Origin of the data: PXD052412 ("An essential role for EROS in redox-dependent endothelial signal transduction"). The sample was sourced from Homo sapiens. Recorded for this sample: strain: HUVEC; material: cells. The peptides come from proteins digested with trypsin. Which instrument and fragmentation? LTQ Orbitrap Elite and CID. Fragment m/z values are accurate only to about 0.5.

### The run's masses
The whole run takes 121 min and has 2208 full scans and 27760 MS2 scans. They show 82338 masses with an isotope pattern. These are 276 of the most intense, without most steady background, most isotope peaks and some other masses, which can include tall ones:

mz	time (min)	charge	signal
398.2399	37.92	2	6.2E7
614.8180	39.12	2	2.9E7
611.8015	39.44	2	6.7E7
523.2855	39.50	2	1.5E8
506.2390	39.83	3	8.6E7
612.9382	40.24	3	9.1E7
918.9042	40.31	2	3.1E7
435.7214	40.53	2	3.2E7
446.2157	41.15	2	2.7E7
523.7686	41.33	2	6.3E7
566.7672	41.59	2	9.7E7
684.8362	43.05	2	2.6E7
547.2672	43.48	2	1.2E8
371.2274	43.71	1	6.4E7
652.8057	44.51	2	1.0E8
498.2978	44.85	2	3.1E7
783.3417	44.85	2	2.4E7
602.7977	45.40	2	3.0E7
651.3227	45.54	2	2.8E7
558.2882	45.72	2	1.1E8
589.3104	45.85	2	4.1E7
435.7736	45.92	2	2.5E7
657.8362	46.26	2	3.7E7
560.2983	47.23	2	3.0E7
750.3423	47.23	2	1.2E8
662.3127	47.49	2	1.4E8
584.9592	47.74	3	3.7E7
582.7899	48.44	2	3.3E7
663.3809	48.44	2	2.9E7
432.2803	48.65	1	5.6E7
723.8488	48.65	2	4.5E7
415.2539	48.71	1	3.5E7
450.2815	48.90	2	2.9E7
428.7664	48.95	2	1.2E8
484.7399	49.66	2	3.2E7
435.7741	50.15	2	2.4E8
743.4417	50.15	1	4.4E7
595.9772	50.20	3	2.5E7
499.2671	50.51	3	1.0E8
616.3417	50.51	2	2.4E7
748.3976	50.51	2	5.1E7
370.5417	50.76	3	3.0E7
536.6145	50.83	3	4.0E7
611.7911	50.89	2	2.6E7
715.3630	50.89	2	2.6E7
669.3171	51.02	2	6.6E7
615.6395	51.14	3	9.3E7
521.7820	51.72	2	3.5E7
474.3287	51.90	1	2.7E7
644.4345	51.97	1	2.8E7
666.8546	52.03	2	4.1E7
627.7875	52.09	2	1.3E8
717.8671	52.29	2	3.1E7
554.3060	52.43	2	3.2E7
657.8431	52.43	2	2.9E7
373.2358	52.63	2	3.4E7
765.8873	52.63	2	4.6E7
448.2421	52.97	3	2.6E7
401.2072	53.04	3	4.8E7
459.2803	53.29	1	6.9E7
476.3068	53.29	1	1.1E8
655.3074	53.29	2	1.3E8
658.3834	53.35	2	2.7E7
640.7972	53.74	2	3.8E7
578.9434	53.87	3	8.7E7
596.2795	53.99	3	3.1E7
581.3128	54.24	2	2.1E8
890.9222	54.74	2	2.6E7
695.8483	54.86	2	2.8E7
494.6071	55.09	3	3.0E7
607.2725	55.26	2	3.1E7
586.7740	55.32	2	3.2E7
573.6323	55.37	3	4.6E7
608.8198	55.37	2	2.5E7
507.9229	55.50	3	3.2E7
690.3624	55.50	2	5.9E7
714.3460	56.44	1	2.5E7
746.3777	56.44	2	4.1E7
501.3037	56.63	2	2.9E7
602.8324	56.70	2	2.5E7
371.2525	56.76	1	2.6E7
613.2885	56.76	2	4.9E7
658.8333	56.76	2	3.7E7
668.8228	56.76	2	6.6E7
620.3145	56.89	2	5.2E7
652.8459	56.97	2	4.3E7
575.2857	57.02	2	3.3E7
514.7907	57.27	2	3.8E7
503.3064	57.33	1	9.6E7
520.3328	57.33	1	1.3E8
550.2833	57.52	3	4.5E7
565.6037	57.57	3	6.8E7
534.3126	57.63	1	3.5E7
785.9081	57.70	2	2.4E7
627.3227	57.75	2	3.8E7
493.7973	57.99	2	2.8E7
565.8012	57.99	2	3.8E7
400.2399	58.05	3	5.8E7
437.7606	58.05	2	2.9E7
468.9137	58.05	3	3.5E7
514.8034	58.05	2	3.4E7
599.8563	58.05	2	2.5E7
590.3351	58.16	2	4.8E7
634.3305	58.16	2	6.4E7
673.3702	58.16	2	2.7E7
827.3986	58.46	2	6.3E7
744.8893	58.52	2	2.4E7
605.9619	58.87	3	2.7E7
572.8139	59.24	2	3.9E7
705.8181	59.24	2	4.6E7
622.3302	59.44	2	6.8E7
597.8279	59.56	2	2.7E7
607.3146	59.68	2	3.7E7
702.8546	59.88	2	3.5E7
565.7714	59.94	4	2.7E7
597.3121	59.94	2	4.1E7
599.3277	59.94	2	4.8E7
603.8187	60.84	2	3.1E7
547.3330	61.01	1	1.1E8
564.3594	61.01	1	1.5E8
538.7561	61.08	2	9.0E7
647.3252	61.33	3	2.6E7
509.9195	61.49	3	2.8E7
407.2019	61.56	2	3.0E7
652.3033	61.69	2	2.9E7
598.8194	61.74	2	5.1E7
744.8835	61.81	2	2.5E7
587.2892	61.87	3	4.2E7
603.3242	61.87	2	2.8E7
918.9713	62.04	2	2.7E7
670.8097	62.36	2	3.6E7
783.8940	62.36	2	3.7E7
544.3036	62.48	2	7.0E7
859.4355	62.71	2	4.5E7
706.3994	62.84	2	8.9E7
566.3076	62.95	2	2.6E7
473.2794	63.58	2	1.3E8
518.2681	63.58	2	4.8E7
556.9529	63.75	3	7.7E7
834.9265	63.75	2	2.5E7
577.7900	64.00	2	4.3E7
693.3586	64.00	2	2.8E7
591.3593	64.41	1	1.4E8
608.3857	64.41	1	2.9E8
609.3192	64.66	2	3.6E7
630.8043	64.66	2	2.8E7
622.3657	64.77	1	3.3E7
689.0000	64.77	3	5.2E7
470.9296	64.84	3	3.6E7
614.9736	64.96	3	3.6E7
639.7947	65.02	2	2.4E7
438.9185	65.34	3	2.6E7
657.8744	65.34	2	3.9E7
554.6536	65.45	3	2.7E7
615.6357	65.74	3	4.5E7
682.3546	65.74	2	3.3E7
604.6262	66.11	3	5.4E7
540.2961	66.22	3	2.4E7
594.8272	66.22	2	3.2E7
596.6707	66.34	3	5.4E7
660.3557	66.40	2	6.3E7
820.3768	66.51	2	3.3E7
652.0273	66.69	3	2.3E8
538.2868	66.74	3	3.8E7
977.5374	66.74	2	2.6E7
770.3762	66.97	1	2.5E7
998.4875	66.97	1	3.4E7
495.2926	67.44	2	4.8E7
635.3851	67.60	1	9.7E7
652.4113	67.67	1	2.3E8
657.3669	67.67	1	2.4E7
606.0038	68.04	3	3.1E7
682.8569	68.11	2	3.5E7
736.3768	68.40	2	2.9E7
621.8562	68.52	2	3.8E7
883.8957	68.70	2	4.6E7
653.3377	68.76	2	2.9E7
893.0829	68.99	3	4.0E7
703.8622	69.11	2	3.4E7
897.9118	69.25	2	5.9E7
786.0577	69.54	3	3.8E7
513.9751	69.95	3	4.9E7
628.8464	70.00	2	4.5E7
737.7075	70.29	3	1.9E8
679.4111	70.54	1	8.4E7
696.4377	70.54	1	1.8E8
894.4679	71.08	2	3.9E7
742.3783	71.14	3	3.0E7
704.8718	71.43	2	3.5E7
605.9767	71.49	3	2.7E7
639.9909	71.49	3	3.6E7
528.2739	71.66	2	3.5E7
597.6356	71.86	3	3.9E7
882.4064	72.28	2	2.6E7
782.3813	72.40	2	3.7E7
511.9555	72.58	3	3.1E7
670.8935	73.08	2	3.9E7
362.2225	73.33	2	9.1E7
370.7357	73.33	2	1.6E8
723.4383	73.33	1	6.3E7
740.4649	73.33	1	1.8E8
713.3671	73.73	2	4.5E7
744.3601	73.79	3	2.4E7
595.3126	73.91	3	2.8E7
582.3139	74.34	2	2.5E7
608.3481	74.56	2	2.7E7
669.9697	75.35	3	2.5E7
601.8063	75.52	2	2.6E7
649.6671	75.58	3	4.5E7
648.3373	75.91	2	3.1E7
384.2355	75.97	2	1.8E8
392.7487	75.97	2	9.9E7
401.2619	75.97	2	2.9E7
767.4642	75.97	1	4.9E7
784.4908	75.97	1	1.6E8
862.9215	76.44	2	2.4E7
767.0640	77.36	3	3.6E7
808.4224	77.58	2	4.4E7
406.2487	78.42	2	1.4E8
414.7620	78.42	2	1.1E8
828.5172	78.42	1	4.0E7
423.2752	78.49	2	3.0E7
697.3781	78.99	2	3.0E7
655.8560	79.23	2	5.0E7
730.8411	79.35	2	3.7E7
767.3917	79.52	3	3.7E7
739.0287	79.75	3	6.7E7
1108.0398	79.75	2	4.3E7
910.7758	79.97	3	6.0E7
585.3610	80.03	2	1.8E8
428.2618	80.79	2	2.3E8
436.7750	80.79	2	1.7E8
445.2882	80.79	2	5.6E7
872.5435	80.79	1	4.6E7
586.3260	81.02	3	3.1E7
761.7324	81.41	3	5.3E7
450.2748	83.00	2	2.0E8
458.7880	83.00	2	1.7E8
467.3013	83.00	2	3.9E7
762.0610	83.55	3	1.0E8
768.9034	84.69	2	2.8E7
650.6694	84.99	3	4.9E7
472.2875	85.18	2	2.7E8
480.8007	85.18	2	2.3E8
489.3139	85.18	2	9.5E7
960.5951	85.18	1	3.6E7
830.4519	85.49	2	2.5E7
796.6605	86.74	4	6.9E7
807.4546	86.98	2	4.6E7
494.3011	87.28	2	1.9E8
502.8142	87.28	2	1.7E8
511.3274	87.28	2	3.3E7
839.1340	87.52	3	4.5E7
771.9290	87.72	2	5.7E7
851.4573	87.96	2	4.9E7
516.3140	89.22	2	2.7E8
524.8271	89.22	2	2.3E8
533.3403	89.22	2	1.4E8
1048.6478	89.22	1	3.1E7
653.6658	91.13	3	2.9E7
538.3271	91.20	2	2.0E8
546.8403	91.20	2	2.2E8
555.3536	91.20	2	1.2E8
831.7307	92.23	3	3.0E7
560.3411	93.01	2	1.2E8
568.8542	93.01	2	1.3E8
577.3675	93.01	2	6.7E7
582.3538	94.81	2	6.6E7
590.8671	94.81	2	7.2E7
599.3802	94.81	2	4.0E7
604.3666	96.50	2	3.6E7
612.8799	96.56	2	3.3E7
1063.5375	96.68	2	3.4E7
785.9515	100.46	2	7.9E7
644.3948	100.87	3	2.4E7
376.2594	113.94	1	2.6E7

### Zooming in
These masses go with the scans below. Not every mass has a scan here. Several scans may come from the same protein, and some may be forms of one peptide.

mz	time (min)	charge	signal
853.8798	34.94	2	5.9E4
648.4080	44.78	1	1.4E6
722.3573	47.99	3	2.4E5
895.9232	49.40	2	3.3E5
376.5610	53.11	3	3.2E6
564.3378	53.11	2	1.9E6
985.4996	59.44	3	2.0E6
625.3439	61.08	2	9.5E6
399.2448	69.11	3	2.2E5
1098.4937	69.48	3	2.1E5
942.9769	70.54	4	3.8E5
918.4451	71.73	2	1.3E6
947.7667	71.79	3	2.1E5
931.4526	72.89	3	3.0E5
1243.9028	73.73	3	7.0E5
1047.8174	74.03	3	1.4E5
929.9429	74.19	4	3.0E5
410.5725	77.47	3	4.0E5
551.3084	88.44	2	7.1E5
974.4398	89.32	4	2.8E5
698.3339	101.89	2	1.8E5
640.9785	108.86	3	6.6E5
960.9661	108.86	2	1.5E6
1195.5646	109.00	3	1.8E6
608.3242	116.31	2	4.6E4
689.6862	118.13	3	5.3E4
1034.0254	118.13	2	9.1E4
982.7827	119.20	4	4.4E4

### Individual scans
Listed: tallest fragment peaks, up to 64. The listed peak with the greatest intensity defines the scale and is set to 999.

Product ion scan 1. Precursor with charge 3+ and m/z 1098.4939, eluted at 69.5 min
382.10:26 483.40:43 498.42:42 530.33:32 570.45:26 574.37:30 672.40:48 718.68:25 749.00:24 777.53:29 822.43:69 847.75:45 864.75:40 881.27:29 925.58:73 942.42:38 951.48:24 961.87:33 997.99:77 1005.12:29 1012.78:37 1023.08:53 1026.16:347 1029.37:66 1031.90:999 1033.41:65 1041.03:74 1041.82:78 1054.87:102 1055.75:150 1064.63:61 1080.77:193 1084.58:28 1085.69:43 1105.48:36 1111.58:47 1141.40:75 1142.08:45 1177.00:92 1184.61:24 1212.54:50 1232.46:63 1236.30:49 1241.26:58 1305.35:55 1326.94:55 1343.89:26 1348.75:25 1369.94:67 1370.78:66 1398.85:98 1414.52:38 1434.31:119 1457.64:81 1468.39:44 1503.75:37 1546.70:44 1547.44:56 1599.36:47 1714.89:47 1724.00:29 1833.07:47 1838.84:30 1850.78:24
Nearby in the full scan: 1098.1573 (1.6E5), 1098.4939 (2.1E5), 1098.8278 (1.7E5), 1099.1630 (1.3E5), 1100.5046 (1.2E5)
Assigned peaks: 530.33 -> y(5)+, 822.43 -> y(7)+, 997.99 -> y(18)++, 1026.16 -> y(29)-H2O+++ or y(29)-NH3+++, 1031.90 -> y(29)+++ or b(21)-H2O++, 1041.03 -> b(21)++, 1055.75 -> y(19)++, 1084.58 -> y(9)+, 1105.48 -> b(22)++, 1177.00 -> y(22)++, 1184.61 -> b(12)+, 1241.26 -> y(23)++, 1398.85 -> y(26)++, 1434.31 -> y(27)++, 1547.44 -> y(29)++, 1724.00 -> y(16)+, 1838.84 -> y(17)+, 1850.78 -> b(19)-H2O+
Peptide call: AEPEAGEEQAGDDRDSGGPVLQ[Deamidated]FDYEAVANR
Certainty: 65%

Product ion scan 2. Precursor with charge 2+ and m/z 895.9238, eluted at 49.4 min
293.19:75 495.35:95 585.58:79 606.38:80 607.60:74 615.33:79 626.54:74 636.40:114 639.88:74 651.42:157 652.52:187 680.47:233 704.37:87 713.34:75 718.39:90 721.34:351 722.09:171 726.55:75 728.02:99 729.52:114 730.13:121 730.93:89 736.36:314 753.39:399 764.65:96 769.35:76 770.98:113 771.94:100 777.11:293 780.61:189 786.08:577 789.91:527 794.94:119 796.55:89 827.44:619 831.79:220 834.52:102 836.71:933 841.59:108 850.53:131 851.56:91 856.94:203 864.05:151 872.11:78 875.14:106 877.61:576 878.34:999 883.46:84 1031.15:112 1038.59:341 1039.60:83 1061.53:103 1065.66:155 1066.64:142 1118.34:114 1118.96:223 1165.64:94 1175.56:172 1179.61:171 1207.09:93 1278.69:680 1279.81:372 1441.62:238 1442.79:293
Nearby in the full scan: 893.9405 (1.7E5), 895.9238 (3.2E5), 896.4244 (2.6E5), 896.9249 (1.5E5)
Assigned peaks: 639.88 -> b(14)++, 651.42 -> y(6)-H2O+, 652.52 -> y(13)++, 721.34 -> b(15)++, 726.55 -> y(7)+, 736.36 -> b(7)-NH3+, 753.39 -> b(7)+, 786.08 -> b(16)++, 789.91 -> y(16)++, 836.71 -> b(17)++, 850.53 -> b(8)+, 851.56 -> b(8)+ 13C, 1038.59 -> y(11)+, 1039.60 -> y(11)+ 13C, 1065.66 -> b(11)+, 1175.56 -> y(12)+, 1179.61 -> b(13)+, 1278.69 -> b(14)+, 1279.81 -> b(14)+ 13C, 1441.62 -> b(15)+
Peptide call: LVSGMQHPGSAGGVYETT
Certainty: 99%

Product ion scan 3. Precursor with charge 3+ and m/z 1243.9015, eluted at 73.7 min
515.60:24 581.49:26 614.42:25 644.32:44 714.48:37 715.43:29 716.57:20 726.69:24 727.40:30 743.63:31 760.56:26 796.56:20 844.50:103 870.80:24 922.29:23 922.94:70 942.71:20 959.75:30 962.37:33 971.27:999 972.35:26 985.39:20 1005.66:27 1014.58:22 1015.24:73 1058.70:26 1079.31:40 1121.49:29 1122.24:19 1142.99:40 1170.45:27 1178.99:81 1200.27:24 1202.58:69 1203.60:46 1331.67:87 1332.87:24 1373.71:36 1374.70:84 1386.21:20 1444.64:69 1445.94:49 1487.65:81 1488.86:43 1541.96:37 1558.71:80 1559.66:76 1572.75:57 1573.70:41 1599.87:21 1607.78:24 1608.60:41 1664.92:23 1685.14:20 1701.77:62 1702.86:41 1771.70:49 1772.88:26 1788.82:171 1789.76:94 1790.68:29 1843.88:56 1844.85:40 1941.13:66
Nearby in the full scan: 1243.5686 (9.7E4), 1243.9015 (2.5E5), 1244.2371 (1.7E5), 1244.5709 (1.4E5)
Assigned peaks: 644.32 -> y(5)+, 844.50 -> y(7)+, 971.27 -> y(18)++, 1014.58 -> y(19)++, 1121.49 -> b(20)++, 1142.99 -> y(21)++, 1178.99 -> y(22)++, 1202.58 -> y(10)+, 1203.60 -> y(10)+ 13C, 1331.67 -> y(11)+, 1373.71 -> b(11)+, 1444.64 -> b(12)+, 1487.65 -> y(13)+, 1558.71 -> y(14)+, 1559.66 -> y(14)+ 13C, 1572.75 -> b(13)+, 1573.70 -> b(13)+ 13C, 1607.78 -> b(29)++, 1701.77 -> b(14)+, 1702.86 -> b(14)+ 13C, 1788.82 -> b(15)+, 1789.76 -> b(15)+ 13C, 1843.88 -> y(17)+, 1844.85 -> y(17)+ 13C
Peptide call: WEDTVEKDQELAQESPPGMAGVENEDEAELNLR picked at isotope +1
Certainty: 80%

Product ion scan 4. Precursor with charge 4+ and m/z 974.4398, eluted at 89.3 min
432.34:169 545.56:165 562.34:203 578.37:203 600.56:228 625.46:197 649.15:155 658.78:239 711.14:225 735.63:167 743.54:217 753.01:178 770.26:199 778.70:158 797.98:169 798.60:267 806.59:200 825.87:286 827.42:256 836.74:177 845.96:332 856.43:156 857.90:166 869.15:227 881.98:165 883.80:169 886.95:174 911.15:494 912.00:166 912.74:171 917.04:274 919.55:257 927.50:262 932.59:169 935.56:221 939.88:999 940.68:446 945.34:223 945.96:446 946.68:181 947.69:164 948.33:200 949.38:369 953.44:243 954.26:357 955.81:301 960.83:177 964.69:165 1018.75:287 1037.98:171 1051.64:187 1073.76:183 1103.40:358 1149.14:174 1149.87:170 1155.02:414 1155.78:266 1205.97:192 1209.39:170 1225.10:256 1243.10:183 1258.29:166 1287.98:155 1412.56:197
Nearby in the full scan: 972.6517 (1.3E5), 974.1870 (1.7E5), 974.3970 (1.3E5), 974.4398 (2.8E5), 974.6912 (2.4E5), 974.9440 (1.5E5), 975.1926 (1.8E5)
Assigned peaks: 432.34 -> y(4)+, 735.63 -> y(19)+++ or b(19)+++, 778.70 -> y(20)+++, 845.96 -> b(15)++, 935.56 -> y(8)+, 964.69 -> y(17)++, 1103.40 -> b(19)++, 1155.02 -> b(30)+++
Peptide call: RDDSNESDVVESLDEIYHTGTFAQIHEMQDLGDK picked at isotope +1
Certainty: 15%
Alternatives: RDDSNESDVVESLDEIYHTGTFAQ[Deamidated]IHEMQDLGDK, probability 10%

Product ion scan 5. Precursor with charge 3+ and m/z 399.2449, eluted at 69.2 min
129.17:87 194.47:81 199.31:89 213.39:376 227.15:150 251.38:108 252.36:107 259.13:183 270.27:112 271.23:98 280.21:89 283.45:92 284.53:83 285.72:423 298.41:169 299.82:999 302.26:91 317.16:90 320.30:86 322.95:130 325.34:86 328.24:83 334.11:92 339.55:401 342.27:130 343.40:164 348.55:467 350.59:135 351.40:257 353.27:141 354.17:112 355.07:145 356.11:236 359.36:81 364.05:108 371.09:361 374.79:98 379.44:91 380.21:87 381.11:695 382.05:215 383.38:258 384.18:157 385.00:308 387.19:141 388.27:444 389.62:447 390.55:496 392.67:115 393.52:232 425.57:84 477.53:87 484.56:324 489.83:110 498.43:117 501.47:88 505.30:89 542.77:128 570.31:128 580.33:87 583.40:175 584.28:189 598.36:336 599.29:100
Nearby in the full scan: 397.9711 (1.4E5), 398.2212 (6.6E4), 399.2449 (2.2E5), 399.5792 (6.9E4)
Assigned peaks: 299.82 -> y(5)++ or b(5)++, 343.40 -> y(6)++, 348.55 -> b(6)++, 388.27 -> y(3)+, 501.47 -> y(4)+, 598.36 -> y(5)+ or b(5)+
Peptide call: FHLISPLIQK
Certainty: 50%
Alternatives: RVPSASPLIQK, probability 10%
Another sequence also explains some of the peaks.

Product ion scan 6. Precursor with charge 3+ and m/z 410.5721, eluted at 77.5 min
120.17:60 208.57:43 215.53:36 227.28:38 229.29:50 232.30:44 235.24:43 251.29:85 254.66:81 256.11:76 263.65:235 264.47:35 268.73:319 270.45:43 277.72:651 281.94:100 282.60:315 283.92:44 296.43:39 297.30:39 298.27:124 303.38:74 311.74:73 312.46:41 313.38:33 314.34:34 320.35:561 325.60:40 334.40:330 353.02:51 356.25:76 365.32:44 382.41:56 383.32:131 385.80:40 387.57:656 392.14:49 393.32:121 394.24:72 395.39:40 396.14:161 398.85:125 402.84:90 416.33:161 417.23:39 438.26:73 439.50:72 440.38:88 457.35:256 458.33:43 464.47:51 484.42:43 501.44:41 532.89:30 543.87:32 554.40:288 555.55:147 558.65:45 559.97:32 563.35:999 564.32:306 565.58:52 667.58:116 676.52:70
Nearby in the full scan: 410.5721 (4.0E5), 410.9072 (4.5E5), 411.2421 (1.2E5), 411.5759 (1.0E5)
Assigned peaks: 120.17 -> imm(F), 268.73 -> b(5)-H2O++, 277.72 -> b(5)++, 334.40 -> b(6)++, 356.25 -> b(3)+, 387.57 -> y(6)++, 398.85 -> b(7)-H2O++, 416.33 -> y(3)+, 417.23 -> y(3)+ 13C, 440.38 -> b(4)-NH3+, 457.35 -> b(4)+, 458.33 -> b(4)+ 13C, 532.89 -> b(9)++, 554.40 -> b(5)+, 563.35 -> y(4)+, 564.32 -> y(4)+ 13C, 667.58 -> b(6)+, 676.52 -> y(5)+
Peptide call: KQVTPLFIHF
Certainty: 99%

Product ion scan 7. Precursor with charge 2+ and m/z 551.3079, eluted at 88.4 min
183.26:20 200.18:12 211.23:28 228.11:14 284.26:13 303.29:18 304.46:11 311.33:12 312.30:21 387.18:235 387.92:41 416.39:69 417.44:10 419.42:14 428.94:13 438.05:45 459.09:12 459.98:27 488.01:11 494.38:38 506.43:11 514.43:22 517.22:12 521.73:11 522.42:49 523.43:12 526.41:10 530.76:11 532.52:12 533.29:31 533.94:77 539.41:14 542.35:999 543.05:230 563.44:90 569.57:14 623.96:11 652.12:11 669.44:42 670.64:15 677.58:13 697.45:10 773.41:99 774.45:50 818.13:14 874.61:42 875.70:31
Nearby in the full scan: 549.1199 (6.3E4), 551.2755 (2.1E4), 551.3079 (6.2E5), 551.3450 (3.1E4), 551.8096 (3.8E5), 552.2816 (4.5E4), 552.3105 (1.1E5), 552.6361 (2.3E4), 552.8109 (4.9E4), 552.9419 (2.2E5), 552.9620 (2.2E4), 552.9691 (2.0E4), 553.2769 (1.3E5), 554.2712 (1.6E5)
Compared with scan 6, this peptide measures about 128.09 Da lighter. Recurring here: scan 6's y(3)+, y(4)+ and y(6)++.
Assigned peaks: 211.23 -> b(2)-NH3+, 312.30 -> b(3)-NH3+, 387.18 -> y(6)++, 416.39 -> y(3)+, 417.44 -> y(3)+ 13C, 438.05 -> y(7)++, 522.42 -> b(5)-NH3+, 523.43 -> b(5)-NH3+ 13C, 542.35 -> p-H2O++, 563.44 -> y(4)+, 669.44 -> b(6)-NH3+, 670.64 -> b(6)-NH3+ 13C, 773.41 -> y(6)+, 774.45 -> y(6)+ 13C, 874.61 -> y(7)+
Peptide call: QVTPLFIHF
Certainty: 98%

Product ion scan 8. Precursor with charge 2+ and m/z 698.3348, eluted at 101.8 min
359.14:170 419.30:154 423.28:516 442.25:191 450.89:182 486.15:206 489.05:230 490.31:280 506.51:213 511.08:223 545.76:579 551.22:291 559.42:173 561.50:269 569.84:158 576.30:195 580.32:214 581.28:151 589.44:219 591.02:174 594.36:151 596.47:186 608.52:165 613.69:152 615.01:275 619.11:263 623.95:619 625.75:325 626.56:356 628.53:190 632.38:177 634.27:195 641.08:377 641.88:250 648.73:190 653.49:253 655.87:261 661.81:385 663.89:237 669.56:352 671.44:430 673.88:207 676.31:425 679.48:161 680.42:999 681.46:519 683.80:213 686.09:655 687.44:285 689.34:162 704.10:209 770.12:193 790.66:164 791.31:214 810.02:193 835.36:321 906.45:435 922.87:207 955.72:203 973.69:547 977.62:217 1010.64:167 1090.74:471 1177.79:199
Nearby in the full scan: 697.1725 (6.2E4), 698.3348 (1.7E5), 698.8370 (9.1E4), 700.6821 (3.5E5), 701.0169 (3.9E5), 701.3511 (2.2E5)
Assigned peaks: 419.30 -> y(4)+, 423.28 -> b(3)+, 490.31 -> y(5)+, 561.50 -> y(6)+, 835.36 -> b(6)+, 906.45 -> b(7)+, 973.69 -> y(9)+, 977.62 -> b(8)+, 1090.74 -> b(9)+, 1177.79 -> b(10)+
Peptide call: QYMPWEAALSSL
Certainty: 99%

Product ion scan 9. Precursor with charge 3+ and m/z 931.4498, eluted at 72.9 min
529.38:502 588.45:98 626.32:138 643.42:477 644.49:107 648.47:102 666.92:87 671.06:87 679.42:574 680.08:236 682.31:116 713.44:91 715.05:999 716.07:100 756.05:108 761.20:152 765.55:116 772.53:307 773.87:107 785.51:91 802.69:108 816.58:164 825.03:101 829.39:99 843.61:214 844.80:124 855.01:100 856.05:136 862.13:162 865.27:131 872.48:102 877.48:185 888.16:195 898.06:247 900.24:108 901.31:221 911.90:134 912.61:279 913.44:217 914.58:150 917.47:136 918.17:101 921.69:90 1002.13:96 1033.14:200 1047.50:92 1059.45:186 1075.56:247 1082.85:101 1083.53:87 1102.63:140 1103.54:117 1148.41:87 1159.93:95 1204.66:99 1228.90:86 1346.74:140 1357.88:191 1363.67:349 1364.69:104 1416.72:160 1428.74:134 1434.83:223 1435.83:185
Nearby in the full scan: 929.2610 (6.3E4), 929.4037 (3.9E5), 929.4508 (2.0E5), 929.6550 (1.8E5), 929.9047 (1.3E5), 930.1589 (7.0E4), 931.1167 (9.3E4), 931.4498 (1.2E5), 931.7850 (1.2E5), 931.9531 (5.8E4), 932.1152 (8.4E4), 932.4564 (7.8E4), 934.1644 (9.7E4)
Assigned peaks: 529.38 -> y(4)+, 588.45 -> b(5)+, 643.42 -> y(5)+, 644.49 -> y(5)+ 13C, 679.42 -> y(13)++, 715.05 -> y(14)++, 772.53 -> y(6)+, 843.61 -> y(7)+, 844.80 -> y(7)+ 13C, 872.48 -> b(8)-H2O+, 1059.45 -> y(21)++, 1102.63 -> y(22)++, 1357.88 -> y(13)+, 1363.67 -> b(13)+, 1364.69 -> b(13)+ 13C, 1428.74 -> y(14)+, 1434.83 -> b(14)+, 1435.83 -> b(14)+ 13C
Peptide call: EMTLLSSQSSSLVAPSGSVSAENPEQR picked at isotope +1
Certainty: 75%
Alternatives: EMTLLSSQ[Deamidated]SSSLVAPSGSVSAENPEQR, probability 10%
Deamidation and a 13C precursor both add about 1 Da.

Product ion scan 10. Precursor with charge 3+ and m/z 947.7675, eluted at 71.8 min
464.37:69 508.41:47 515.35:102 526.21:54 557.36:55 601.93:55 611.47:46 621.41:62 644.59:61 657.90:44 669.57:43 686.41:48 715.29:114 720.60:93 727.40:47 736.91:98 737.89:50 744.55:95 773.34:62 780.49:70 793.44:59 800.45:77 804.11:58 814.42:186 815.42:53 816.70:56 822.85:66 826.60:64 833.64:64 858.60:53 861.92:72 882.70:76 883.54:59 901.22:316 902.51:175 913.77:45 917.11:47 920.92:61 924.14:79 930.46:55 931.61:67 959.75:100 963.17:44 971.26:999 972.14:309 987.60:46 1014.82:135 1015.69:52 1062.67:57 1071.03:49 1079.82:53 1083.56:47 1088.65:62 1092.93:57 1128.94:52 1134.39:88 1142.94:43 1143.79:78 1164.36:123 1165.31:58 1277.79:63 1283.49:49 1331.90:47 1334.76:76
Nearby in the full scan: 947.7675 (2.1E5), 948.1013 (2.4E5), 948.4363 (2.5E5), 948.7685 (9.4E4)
Assigned peaks: 515.35 -> y(4)+, 557.36 -> b(5)+, 715.29 -> y(6)+, 744.55 -> y(13)++, 814.42 -> b(7)+, 815.42 -> b(7)+ 13C, 901.22 -> b(8)+, 959.75 -> y(8)+, 971.26 -> y(18)++, 1014.82 -> y(19)++, 1088.65 -> y(9)+, 1164.36 -> b(22)++, 1283.49 -> b(12)+
Peptide call: DQELAQESPPGMAGVENEDEAELNLR
Certainty: 90%

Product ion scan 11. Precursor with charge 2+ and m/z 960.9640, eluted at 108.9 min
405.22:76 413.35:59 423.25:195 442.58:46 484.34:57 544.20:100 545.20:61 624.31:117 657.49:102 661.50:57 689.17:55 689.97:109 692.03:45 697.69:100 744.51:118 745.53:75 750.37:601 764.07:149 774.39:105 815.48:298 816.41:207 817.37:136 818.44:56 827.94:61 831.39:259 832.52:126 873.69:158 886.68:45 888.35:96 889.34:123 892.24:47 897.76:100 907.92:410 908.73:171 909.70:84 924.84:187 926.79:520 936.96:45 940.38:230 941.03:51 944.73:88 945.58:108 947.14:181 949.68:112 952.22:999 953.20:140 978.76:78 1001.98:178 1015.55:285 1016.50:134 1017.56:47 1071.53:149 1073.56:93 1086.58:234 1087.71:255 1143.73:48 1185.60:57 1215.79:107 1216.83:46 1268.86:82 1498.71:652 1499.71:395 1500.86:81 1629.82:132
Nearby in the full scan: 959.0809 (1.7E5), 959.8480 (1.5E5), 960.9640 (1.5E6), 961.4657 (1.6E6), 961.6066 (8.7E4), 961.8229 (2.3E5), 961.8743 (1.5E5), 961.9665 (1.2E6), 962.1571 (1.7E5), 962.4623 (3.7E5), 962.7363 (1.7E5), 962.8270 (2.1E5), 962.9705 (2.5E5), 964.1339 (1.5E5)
Compared with scan 8, this peptide measures about 525.26 Da heavier. Recurring here: scan 8's b(3)+. Moved by the same mass: that scan's y(5)+ to 1015.55 (y(9)+ here), y(6)+ to 1086.58 (y(10)+ here), y(9)+ to 1498.71 (y(13)+ here).
Assigned peaks: 405.22 -> b(3)-H2O+, 423.25 -> b(3)+, 544.20 -> y(4)+, 657.49 -> y(5)+, 689.17 -> b(5)-NH3+, 744.51 -> y(6)+, 750.37 -> y(13)++, 815.48 -> y(14)++, 831.39 -> y(7)+, 832.52 -> y(7)+ 13C, 888.35 -> b(7)-H2O+, 889.34 -> b(7)-NH3+, 952.22 -> p-H2O++, 1015.55 -> y(9)+, 1016.50 -> y(9)+ 13C, 1073.56 -> b(9)-NH3+, 1086.58 -> y(10)+, 1498.71 -> y(13)+, 1499.71 -> y(13)+ 13C, 1629.82 -> y(14)+
Peptide call: QYMPWEAALSSLSYFK
Certainty: 99%

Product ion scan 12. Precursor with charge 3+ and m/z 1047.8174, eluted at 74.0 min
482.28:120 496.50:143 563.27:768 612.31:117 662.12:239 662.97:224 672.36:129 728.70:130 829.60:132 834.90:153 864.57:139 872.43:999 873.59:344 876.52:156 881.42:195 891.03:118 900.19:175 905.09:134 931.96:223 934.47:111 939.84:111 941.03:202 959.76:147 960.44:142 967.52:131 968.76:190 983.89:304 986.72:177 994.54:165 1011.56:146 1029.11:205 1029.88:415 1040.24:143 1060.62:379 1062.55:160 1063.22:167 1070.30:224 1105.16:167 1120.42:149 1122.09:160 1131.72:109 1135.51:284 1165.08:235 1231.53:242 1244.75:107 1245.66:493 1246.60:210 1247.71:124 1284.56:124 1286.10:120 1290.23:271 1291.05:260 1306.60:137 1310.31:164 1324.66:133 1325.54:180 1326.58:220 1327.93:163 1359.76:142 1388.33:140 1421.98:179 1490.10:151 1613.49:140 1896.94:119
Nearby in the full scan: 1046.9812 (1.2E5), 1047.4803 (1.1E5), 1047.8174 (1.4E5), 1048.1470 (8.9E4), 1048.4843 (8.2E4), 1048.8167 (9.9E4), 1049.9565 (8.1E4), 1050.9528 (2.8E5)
Assigned peaks: 563.27 -> y(5)+, 834.90 -> b(16)++, 872.43 -> y(8)+, 873.59 -> y(8)+ 13C, 1060.62 -> y(10)+, 1070.30 -> b(21)++, 1135.51 -> b(22)++, 1231.53 -> y(23)++ or b(24)-H2O++, 1245.66 -> y(12)+, 1246.60 -> y(12)+ 13C, 1290.23 -> b(25)++, 1306.60 -> b(13)-H2O+, 1324.66 -> b(13)+, 1326.58 -> y(13)-H2O+, 1896.94 -> b(18)+
Peptide call: SQHVNGGVMN[Deamidated]GLEQSEEVGQGMPLVSEGDR
Certainty: 55%
Alternatives: SQHVN[Deamidated]GGVMNGLEQSEEVGQGMPLVSEGDR, probability 30%
Too few site-determining ions to place the modification firmly.

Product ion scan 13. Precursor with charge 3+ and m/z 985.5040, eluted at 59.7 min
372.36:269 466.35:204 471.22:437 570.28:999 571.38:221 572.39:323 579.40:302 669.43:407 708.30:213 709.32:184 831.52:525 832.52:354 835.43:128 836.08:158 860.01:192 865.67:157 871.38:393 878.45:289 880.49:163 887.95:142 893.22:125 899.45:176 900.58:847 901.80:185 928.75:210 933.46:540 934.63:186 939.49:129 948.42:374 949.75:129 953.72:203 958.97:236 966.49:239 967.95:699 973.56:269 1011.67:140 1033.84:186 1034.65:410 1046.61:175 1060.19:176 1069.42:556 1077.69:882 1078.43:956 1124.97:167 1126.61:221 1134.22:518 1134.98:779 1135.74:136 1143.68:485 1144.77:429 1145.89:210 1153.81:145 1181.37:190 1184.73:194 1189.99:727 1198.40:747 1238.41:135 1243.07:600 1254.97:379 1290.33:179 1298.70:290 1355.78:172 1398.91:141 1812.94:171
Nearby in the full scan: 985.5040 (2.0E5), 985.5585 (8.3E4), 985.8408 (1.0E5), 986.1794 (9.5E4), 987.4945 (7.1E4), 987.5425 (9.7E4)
Assigned peaks: 572.39 -> y(10)++, 669.43 -> b(7)-H2O+, 831.52 -> y(7)+, 832.52 -> y(7)+ 13C, 933.46 -> y(26)+++, 939.49 -> y(17)-H2O++, 948.42 -> y(17)++, 1034.65 -> y(19)++, 1046.61 -> y(9)+, 1078.43 -> y(20)++, 1126.61 -> y(10)-NH3+, 1134.98 -> y(21)++, 1143.68 -> y(10)+, 1144.77 -> y(10)+ 13C, 1198.40 -> y(22)++, 1254.97 -> y(23)++, 1298.70 -> y(24)++, 1355.78 -> y(12)-NH3+
Peptide call: GVTTSLQISGDHSIN[Deamidated]ATQPSKPYAEPVR
Certainty: 40%
Alternatives: GVTTSLQISGDHSINATQPSKPYAEPVR picked at isotope +1, probability 15%; GVTTSLQISGDHSINATQ[Deamidated]PSKPYAEPVR, probability 15%; GVTTSLQ[Deamidated]ISGDHSINATQPSKPYAEPVR, probability 10%

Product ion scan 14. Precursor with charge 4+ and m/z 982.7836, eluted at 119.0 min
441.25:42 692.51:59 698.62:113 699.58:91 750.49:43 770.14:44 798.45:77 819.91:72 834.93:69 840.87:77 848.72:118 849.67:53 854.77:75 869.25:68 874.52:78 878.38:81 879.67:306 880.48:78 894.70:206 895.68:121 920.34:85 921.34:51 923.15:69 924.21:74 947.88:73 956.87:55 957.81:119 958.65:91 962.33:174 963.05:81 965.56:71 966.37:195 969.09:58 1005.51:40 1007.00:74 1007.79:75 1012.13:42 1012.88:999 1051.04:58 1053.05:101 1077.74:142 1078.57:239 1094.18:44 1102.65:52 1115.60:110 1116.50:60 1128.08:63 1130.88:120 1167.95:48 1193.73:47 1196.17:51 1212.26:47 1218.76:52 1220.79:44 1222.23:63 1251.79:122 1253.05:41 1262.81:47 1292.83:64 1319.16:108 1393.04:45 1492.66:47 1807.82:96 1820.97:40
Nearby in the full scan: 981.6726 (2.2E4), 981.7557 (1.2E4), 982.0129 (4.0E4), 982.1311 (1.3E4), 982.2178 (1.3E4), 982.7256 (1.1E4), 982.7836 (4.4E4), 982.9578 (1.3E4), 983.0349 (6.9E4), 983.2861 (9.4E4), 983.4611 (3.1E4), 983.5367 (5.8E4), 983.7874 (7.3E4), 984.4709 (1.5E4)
Assigned peaks: 692.51 -> y(6)+, 698.62 -> b(7)+, 848.72 -> y(8)+, 849.67 -> y(8)+ 13C, 879.67 -> y(25)+++, 894.70 -> b(9)+, 895.68 -> b(9)+ 13C, 1077.74 -> y(31)+++, 1115.60 -> y(32)+++, 1130.88 -> y(11)-NH3+, 1292.83 -> b(13)+, 1319.16 -> y(25)++
Peptide call: AVDVAELPVPPGFPPIQGLEATKPTQQSLVGVLETAMK
Certainty: 90%

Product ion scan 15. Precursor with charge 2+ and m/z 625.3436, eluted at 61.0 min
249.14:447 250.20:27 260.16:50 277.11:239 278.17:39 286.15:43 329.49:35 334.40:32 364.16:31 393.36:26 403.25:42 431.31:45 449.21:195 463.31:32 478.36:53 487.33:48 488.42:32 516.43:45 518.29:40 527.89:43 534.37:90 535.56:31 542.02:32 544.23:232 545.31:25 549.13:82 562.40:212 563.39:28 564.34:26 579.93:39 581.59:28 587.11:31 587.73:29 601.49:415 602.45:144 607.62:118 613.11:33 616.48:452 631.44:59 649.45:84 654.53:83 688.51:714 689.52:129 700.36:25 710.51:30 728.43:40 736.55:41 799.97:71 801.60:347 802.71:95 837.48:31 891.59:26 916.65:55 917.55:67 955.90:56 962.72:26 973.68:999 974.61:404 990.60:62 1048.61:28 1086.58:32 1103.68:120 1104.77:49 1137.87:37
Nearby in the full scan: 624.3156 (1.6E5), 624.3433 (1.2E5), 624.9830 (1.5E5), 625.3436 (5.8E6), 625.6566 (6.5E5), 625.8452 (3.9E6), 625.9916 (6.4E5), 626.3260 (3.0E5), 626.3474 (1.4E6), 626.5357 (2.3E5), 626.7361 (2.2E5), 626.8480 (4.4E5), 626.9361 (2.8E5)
Assigned peaks: 249.14 -> a(2)+, 277.11 -> b(2)+, 334.40 -> b(3)+, 431.31 -> b(4)-H2O+, 449.21 -> b(4)+, 534.37 -> a(5)+, 544.23 -> y(11)++ or b(5)-H2O+, 562.40 -> b(5)+, 563.39 -> b(5)+ 13C, 601.49 -> y(6)+, 602.45 -> y(6)+ 13C, 616.48 -> p-H2O++, 631.44 -> b(6)-H2O+, 649.45 -> b(6)+, 688.51 -> y(7)+, 689.52 -> y(7)+ 13C, 801.60 -> y(8)+, 802.71 -> y(8)+ 13C, 891.59 -> b(9)+, 916.65 -> y(9)+, 973.68 -> y(10)+, 974.61 -> y(10)+ 13C, 990.60 -> b(10)+, 1103.68 -> b(11)+, 1104.77 -> b(11)+ 13C
Peptide call: YLGDLSGGQVLK
Certainty: 99%

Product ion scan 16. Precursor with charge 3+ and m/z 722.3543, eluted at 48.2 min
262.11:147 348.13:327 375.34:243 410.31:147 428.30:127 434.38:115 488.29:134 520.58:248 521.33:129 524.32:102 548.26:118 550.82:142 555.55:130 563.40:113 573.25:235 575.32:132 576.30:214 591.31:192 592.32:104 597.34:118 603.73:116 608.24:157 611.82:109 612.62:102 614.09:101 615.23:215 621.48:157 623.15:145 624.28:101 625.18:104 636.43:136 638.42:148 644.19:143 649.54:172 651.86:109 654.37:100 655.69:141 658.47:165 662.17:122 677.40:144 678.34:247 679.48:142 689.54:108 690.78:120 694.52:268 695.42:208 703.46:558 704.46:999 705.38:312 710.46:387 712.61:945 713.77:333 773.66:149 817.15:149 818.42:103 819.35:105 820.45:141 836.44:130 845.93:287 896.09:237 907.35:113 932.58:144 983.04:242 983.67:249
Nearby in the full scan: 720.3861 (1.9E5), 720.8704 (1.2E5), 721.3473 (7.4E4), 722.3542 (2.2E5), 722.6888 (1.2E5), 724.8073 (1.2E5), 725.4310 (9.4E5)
Assigned peaks: 563.40 -> b(12)++, 611.82 -> b(13)++, 773.66 -> y(15)++, 817.15 -> y(16)++ or b(17)-H2O++, 896.09 -> y(18)++, 983.04 -> y(20)++
Peptide call: SLSSTGSLPSHAPPSEDAATPR
Certainty: 90%

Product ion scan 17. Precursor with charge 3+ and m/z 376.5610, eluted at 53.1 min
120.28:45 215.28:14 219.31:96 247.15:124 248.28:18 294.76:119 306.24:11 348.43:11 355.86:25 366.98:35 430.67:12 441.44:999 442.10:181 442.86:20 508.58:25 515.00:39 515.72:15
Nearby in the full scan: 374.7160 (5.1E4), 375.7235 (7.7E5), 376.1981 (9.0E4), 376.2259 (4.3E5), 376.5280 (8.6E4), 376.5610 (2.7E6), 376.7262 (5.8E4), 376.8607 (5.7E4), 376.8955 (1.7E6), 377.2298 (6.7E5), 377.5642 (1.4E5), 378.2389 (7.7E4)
Assigned peaks: 294.76 -> y(4)++, 441.44 -> b(7)++
Peptide call: GEKKPRWVK
Certainty: 85%

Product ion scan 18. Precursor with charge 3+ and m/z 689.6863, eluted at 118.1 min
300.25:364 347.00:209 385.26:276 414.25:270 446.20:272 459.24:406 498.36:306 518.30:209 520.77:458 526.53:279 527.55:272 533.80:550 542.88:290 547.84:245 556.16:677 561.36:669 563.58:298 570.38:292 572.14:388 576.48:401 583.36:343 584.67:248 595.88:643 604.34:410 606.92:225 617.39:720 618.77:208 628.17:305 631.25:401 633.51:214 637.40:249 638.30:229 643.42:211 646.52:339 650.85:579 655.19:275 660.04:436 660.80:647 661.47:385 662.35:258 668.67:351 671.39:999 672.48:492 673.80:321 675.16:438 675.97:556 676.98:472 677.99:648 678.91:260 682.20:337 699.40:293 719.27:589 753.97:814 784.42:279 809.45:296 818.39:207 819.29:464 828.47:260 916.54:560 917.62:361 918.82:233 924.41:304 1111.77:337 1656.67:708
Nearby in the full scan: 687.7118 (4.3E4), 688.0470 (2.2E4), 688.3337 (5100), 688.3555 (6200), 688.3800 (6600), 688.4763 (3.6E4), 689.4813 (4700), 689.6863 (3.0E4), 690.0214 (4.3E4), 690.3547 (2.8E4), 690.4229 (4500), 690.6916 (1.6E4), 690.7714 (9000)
Assigned peaks: 300.25 -> b(3)+, 385.26 -> a(4)+, 414.25 -> y(4)+, 520.77 -> b(11)++, 556.16 -> b(12)++, 561.36 -> y(5)+, 753.97 -> b(15)++, 809.45 -> y(7)+, 818.39 -> b(16)-H2O++
Peptide call: ALDLPSSGEGLAFFTFPNIA
Certainty: 90%

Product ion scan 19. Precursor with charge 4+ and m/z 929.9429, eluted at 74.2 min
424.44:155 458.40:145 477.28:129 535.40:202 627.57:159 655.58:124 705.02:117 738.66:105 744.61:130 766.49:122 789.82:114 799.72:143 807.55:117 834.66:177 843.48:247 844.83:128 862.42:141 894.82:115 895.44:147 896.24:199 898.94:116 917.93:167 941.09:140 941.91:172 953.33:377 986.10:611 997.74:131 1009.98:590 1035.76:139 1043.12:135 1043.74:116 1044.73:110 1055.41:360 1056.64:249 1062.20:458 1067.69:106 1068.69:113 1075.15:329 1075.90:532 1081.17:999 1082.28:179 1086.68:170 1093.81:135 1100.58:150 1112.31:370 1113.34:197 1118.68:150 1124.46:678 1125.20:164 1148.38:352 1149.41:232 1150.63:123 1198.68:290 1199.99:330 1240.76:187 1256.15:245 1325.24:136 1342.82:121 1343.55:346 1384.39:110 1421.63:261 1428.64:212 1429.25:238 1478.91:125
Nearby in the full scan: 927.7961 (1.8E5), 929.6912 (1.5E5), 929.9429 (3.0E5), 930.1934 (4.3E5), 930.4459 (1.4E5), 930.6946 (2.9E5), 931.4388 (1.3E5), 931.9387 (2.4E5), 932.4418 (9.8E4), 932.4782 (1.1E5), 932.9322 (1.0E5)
Assigned peaks: 705.02 -> y(13)++, 799.72 -> y(22)+++, 895.44 -> y(25)+++, 1043.12 -> y(30)+++, 1055.41 -> y(19)++, 1062.20 -> y(31)+++, 1068.69 -> y(9)+, 1081.17 -> y(32)+++, 1112.31 -> y(20)++, 1148.38 -> y(21)++, 1198.68 -> y(22)++, 1421.63 -> b(16)+, 1428.64 -> y(27)++
Peptide call: TGGMEGGTAVATSSLTADNDFKPVGIGLPHSENNQDK picked at isotope +1
Certainty: 30%
Alternatives: TGGMEGGTAVATSSLTADN[Deamidated]DFKPVGIGLPHSENNQDK, probability 25%; TGGMEGGTAVATSSLTADNDFKPVGIGLPHSENN[Deamidated]QDK, probability 10%; TGGMEGGTAVATSSLTADNDFKPVGIGLPHSEN[Deamidated]NQDK, probability 10%

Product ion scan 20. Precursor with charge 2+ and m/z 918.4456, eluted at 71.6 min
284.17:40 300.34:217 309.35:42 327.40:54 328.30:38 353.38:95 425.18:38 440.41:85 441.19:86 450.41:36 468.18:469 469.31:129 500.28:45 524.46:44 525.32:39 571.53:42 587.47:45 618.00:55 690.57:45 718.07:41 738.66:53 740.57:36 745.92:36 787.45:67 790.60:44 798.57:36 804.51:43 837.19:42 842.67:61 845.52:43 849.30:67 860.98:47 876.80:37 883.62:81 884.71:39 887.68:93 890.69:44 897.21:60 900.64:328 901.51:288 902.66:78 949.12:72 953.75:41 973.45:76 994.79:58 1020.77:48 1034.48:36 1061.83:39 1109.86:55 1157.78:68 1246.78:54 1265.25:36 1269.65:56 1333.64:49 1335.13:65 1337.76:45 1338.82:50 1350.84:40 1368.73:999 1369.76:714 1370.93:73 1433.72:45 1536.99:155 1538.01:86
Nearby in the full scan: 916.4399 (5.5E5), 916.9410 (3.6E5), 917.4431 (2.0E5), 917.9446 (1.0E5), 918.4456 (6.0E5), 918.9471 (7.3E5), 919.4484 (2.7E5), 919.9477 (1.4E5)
Assigned peaks: 300.34 -> y(3)+, 353.38 -> y(4)-H2O+, 450.41 -> y(5)-H2O+, 468.18 -> y(5)+, 469.31 -> y(5)+ 13C, 798.57 -> b(7)+, 842.67 -> y(9)+, 994.79 -> b(9)+, 1020.77 -> y(11)-H2O+, 1269.65 -> b(12)+, 1337.76 -> y(14)+, 1350.84 -> b(13)-H2O+, 1368.73 -> b(13)+, 1369.76 -> b(13)+ 13C, 1536.99 -> b(15)+, 1538.01 -> b(15)+ 13C
Peptide call: QPSWDPSPVSSTVPAPSP
Certainty: 60%

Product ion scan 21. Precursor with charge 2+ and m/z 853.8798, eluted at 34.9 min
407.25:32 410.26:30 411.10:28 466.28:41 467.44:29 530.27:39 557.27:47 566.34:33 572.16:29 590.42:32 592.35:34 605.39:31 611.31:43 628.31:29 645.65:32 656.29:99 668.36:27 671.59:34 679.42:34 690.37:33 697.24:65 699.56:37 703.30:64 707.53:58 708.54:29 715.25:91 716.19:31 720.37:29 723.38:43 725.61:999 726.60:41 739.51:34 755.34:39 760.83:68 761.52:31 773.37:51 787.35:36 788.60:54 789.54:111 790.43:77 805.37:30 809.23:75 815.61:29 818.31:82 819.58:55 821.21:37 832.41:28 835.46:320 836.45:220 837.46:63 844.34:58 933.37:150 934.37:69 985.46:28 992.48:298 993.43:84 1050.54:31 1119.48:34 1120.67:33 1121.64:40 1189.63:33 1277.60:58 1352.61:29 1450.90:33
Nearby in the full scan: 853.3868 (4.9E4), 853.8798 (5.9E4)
Assigned peaks: 628.31 -> y(5)-H2O+, 656.29 -> b(8)-H2O+, 703.30 -> y(6)+, 755.34 -> b(9)-H2O+, 773.37 -> b(9)+, 832.41 -> y(7)+, 933.37 -> y(8)+, 934.37 -> y(8)+ 13C, 985.46 -> b(11)-H2O+, 1119.48 -> y(10)+, 1277.60 -> y(12)+
Peptide call: GQGSVSASVTEGQQNEQ picked at isotope +1
Certainty: 55%

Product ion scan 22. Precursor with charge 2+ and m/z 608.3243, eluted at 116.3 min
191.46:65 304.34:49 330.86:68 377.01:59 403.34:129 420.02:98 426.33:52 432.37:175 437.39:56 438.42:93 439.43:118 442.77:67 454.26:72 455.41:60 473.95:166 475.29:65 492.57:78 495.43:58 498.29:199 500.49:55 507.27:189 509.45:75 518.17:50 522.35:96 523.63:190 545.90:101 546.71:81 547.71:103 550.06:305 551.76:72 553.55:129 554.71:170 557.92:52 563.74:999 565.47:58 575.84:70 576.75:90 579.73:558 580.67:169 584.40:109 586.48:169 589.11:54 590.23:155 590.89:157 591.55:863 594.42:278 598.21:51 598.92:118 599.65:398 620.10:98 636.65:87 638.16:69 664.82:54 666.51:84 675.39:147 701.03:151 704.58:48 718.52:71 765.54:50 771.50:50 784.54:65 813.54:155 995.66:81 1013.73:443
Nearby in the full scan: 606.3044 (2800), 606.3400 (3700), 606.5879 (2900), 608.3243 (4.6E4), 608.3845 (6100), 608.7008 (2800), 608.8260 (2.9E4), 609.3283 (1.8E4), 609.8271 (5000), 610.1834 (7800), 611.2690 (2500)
Assigned peaks: 304.34 -> b(3)+, 403.34 -> y(4)+, 432.37 -> b(4)+, 599.65 -> p-H2O++, 666.51 -> b(6)+, 784.54 -> y(7)+, 813.54 -> b(7)+, 995.66 -> b(9)-H2O+, 1013.73 -> b(9)+
Peptide call: VGFQSFFSLIA
Certainty: 98%

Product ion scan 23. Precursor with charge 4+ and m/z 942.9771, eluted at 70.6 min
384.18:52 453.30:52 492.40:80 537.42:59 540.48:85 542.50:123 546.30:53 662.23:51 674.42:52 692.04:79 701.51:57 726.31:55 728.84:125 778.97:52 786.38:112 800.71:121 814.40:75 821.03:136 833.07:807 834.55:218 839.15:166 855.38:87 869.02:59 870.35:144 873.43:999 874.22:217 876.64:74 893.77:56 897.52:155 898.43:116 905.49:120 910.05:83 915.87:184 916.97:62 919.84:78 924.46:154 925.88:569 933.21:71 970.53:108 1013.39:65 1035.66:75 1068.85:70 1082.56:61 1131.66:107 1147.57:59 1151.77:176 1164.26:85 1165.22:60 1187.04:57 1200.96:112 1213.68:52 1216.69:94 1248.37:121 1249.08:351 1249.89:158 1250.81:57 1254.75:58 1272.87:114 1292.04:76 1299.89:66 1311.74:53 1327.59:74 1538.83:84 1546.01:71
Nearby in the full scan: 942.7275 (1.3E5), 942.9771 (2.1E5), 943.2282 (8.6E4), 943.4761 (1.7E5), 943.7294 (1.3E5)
Assigned peaks: 546.30 -> y(10)++, 833.07 -> y(26)+++, 1082.56 -> b(11)-H2O+, 1200.96 -> y(25)++, 1249.08 -> y(26)++, 1254.75 -> b(13)-H2O+, 1272.87 -> b(13)+, 1299.89 -> y(27)++
Peptide call: IFPPETSASVAATPPPSTASAPAAVNSSASADKPLSN[Deamidated]MK
Certainty: 35%
Alternatives: IFPPETSASVAATPPPSTASAPAAVNSSASADKPLSNMK picked at isotope +1, probability 10%; IFPPETSASVAATPPPSTASAPAAVN[Deamidated]SSASADKPLSNMK, probability 5%

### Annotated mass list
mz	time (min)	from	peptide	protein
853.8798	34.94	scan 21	GQGSVSASVTEGQQNEQ picked at isotope +1 (uncertain)	SEC13, if the peptide is right
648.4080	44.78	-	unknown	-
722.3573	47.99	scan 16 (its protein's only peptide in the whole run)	SLSSTGSLPSHAPPSEDAATPR	DLC1 (rests on one peptide)
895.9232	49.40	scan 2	LVSGMQHPGSAGGVYETT	LMAN1
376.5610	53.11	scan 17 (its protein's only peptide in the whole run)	GEKKPRWVK	SNX27 (rests on one peptide)
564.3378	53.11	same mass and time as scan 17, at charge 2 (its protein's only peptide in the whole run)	GEKKPRWVK	SNX27 (rests on one peptide)
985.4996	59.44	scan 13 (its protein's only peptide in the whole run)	GVTTSLQISGDHSIN[Deamidated]ATQPSKPYAEPVR (modification uncertain)	ARHGAP29 (rests on one peptide)
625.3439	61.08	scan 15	YLGDLSGGQVLK	HMOX1
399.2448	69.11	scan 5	FHLISPLIQK (only a guess)	-
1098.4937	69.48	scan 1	AEPEAGEEQAGDDRDSGGPVLQ[Deamidated]FDYEAVANR (uncertain)	RRP1, if the peptide is right
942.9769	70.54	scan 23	IFPPETSASVAATPPPSTASAPAAVNSSASADKPLSN[Deamidated]MK (only a guess)	PARP1, if the peptide is right
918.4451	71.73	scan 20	QPSWDPSPVSSTVPAPSP (uncertain)	RTN4, if the peptide is right
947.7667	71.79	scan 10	DQELAQESPPGMAGVENEDEAELNLR	NES
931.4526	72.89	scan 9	EMTLLSSQSSSLVAPSGSVSAENPEQR picked at isotope +1 (uncertain)	DNMBP
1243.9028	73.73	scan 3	WEDTVEKDQELAQESPPGMAGVENEDEAELNLR picked at isotope +1 (uncertain)	NES, if the peptide is right
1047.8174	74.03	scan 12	SQHVNGGVMN[Deamidated]GLEQSEEVGQGMPLVSEGDR (site uncertain)	NES
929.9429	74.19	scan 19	TGGMEGGTAVATSSLTADNDFKPVGIGLPHSENNQDK picked at isotope +1 (only a guess)	YLPM1, if the peptide is right
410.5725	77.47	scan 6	KQVTPLFIHF	ANPEP
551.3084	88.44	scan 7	QVTPLFIHF	ANPEP
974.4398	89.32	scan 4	RDDSNESDVVESLDEIYHTGTFAQIHEMQDLGDK picked at isotope +1 (only a guess)	LONP1, if the peptide is right
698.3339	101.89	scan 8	QYMPWEAALSSL	ANPEP
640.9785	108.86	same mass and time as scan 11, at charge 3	QYMPWEAALSSLSYFK	ANPEP
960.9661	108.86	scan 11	QYMPWEAALSSLSYFK	ANPEP
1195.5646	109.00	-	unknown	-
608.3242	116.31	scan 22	VGFQSFFSLIA	S100A10
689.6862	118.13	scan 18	ALDLPSSGEGLAFFTFPNIA	HMOX1
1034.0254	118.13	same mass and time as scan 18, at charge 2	ALDLPSSGEGLAFFTFPNIA	HMOX1
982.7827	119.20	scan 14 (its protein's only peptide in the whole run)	AVDVAELPVPPGFPPIQGLEATKPTQQSLVGVLETAMK	CC2D1A (rests on one peptide)

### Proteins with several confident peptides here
- Scans 6, 7, 8 and 11: 4 peptides of Aminopeptidase N (ANPEP, P15144). These scans cover residues 691-706 and 724-733 of its 967 residues.
- Scans 10 and 12: 2 peptides of Nestin (NES, P48681). These scans cover residues 958-983 and 1546-1575 of its 1621 residues. Scan 3 may belong here too.
- Scans 15 and 18: 2 peptides of Heme oxygenase 1 (HMOX1, P09601). These scans cover residues 137-148 and 154-173 of its 288 residues.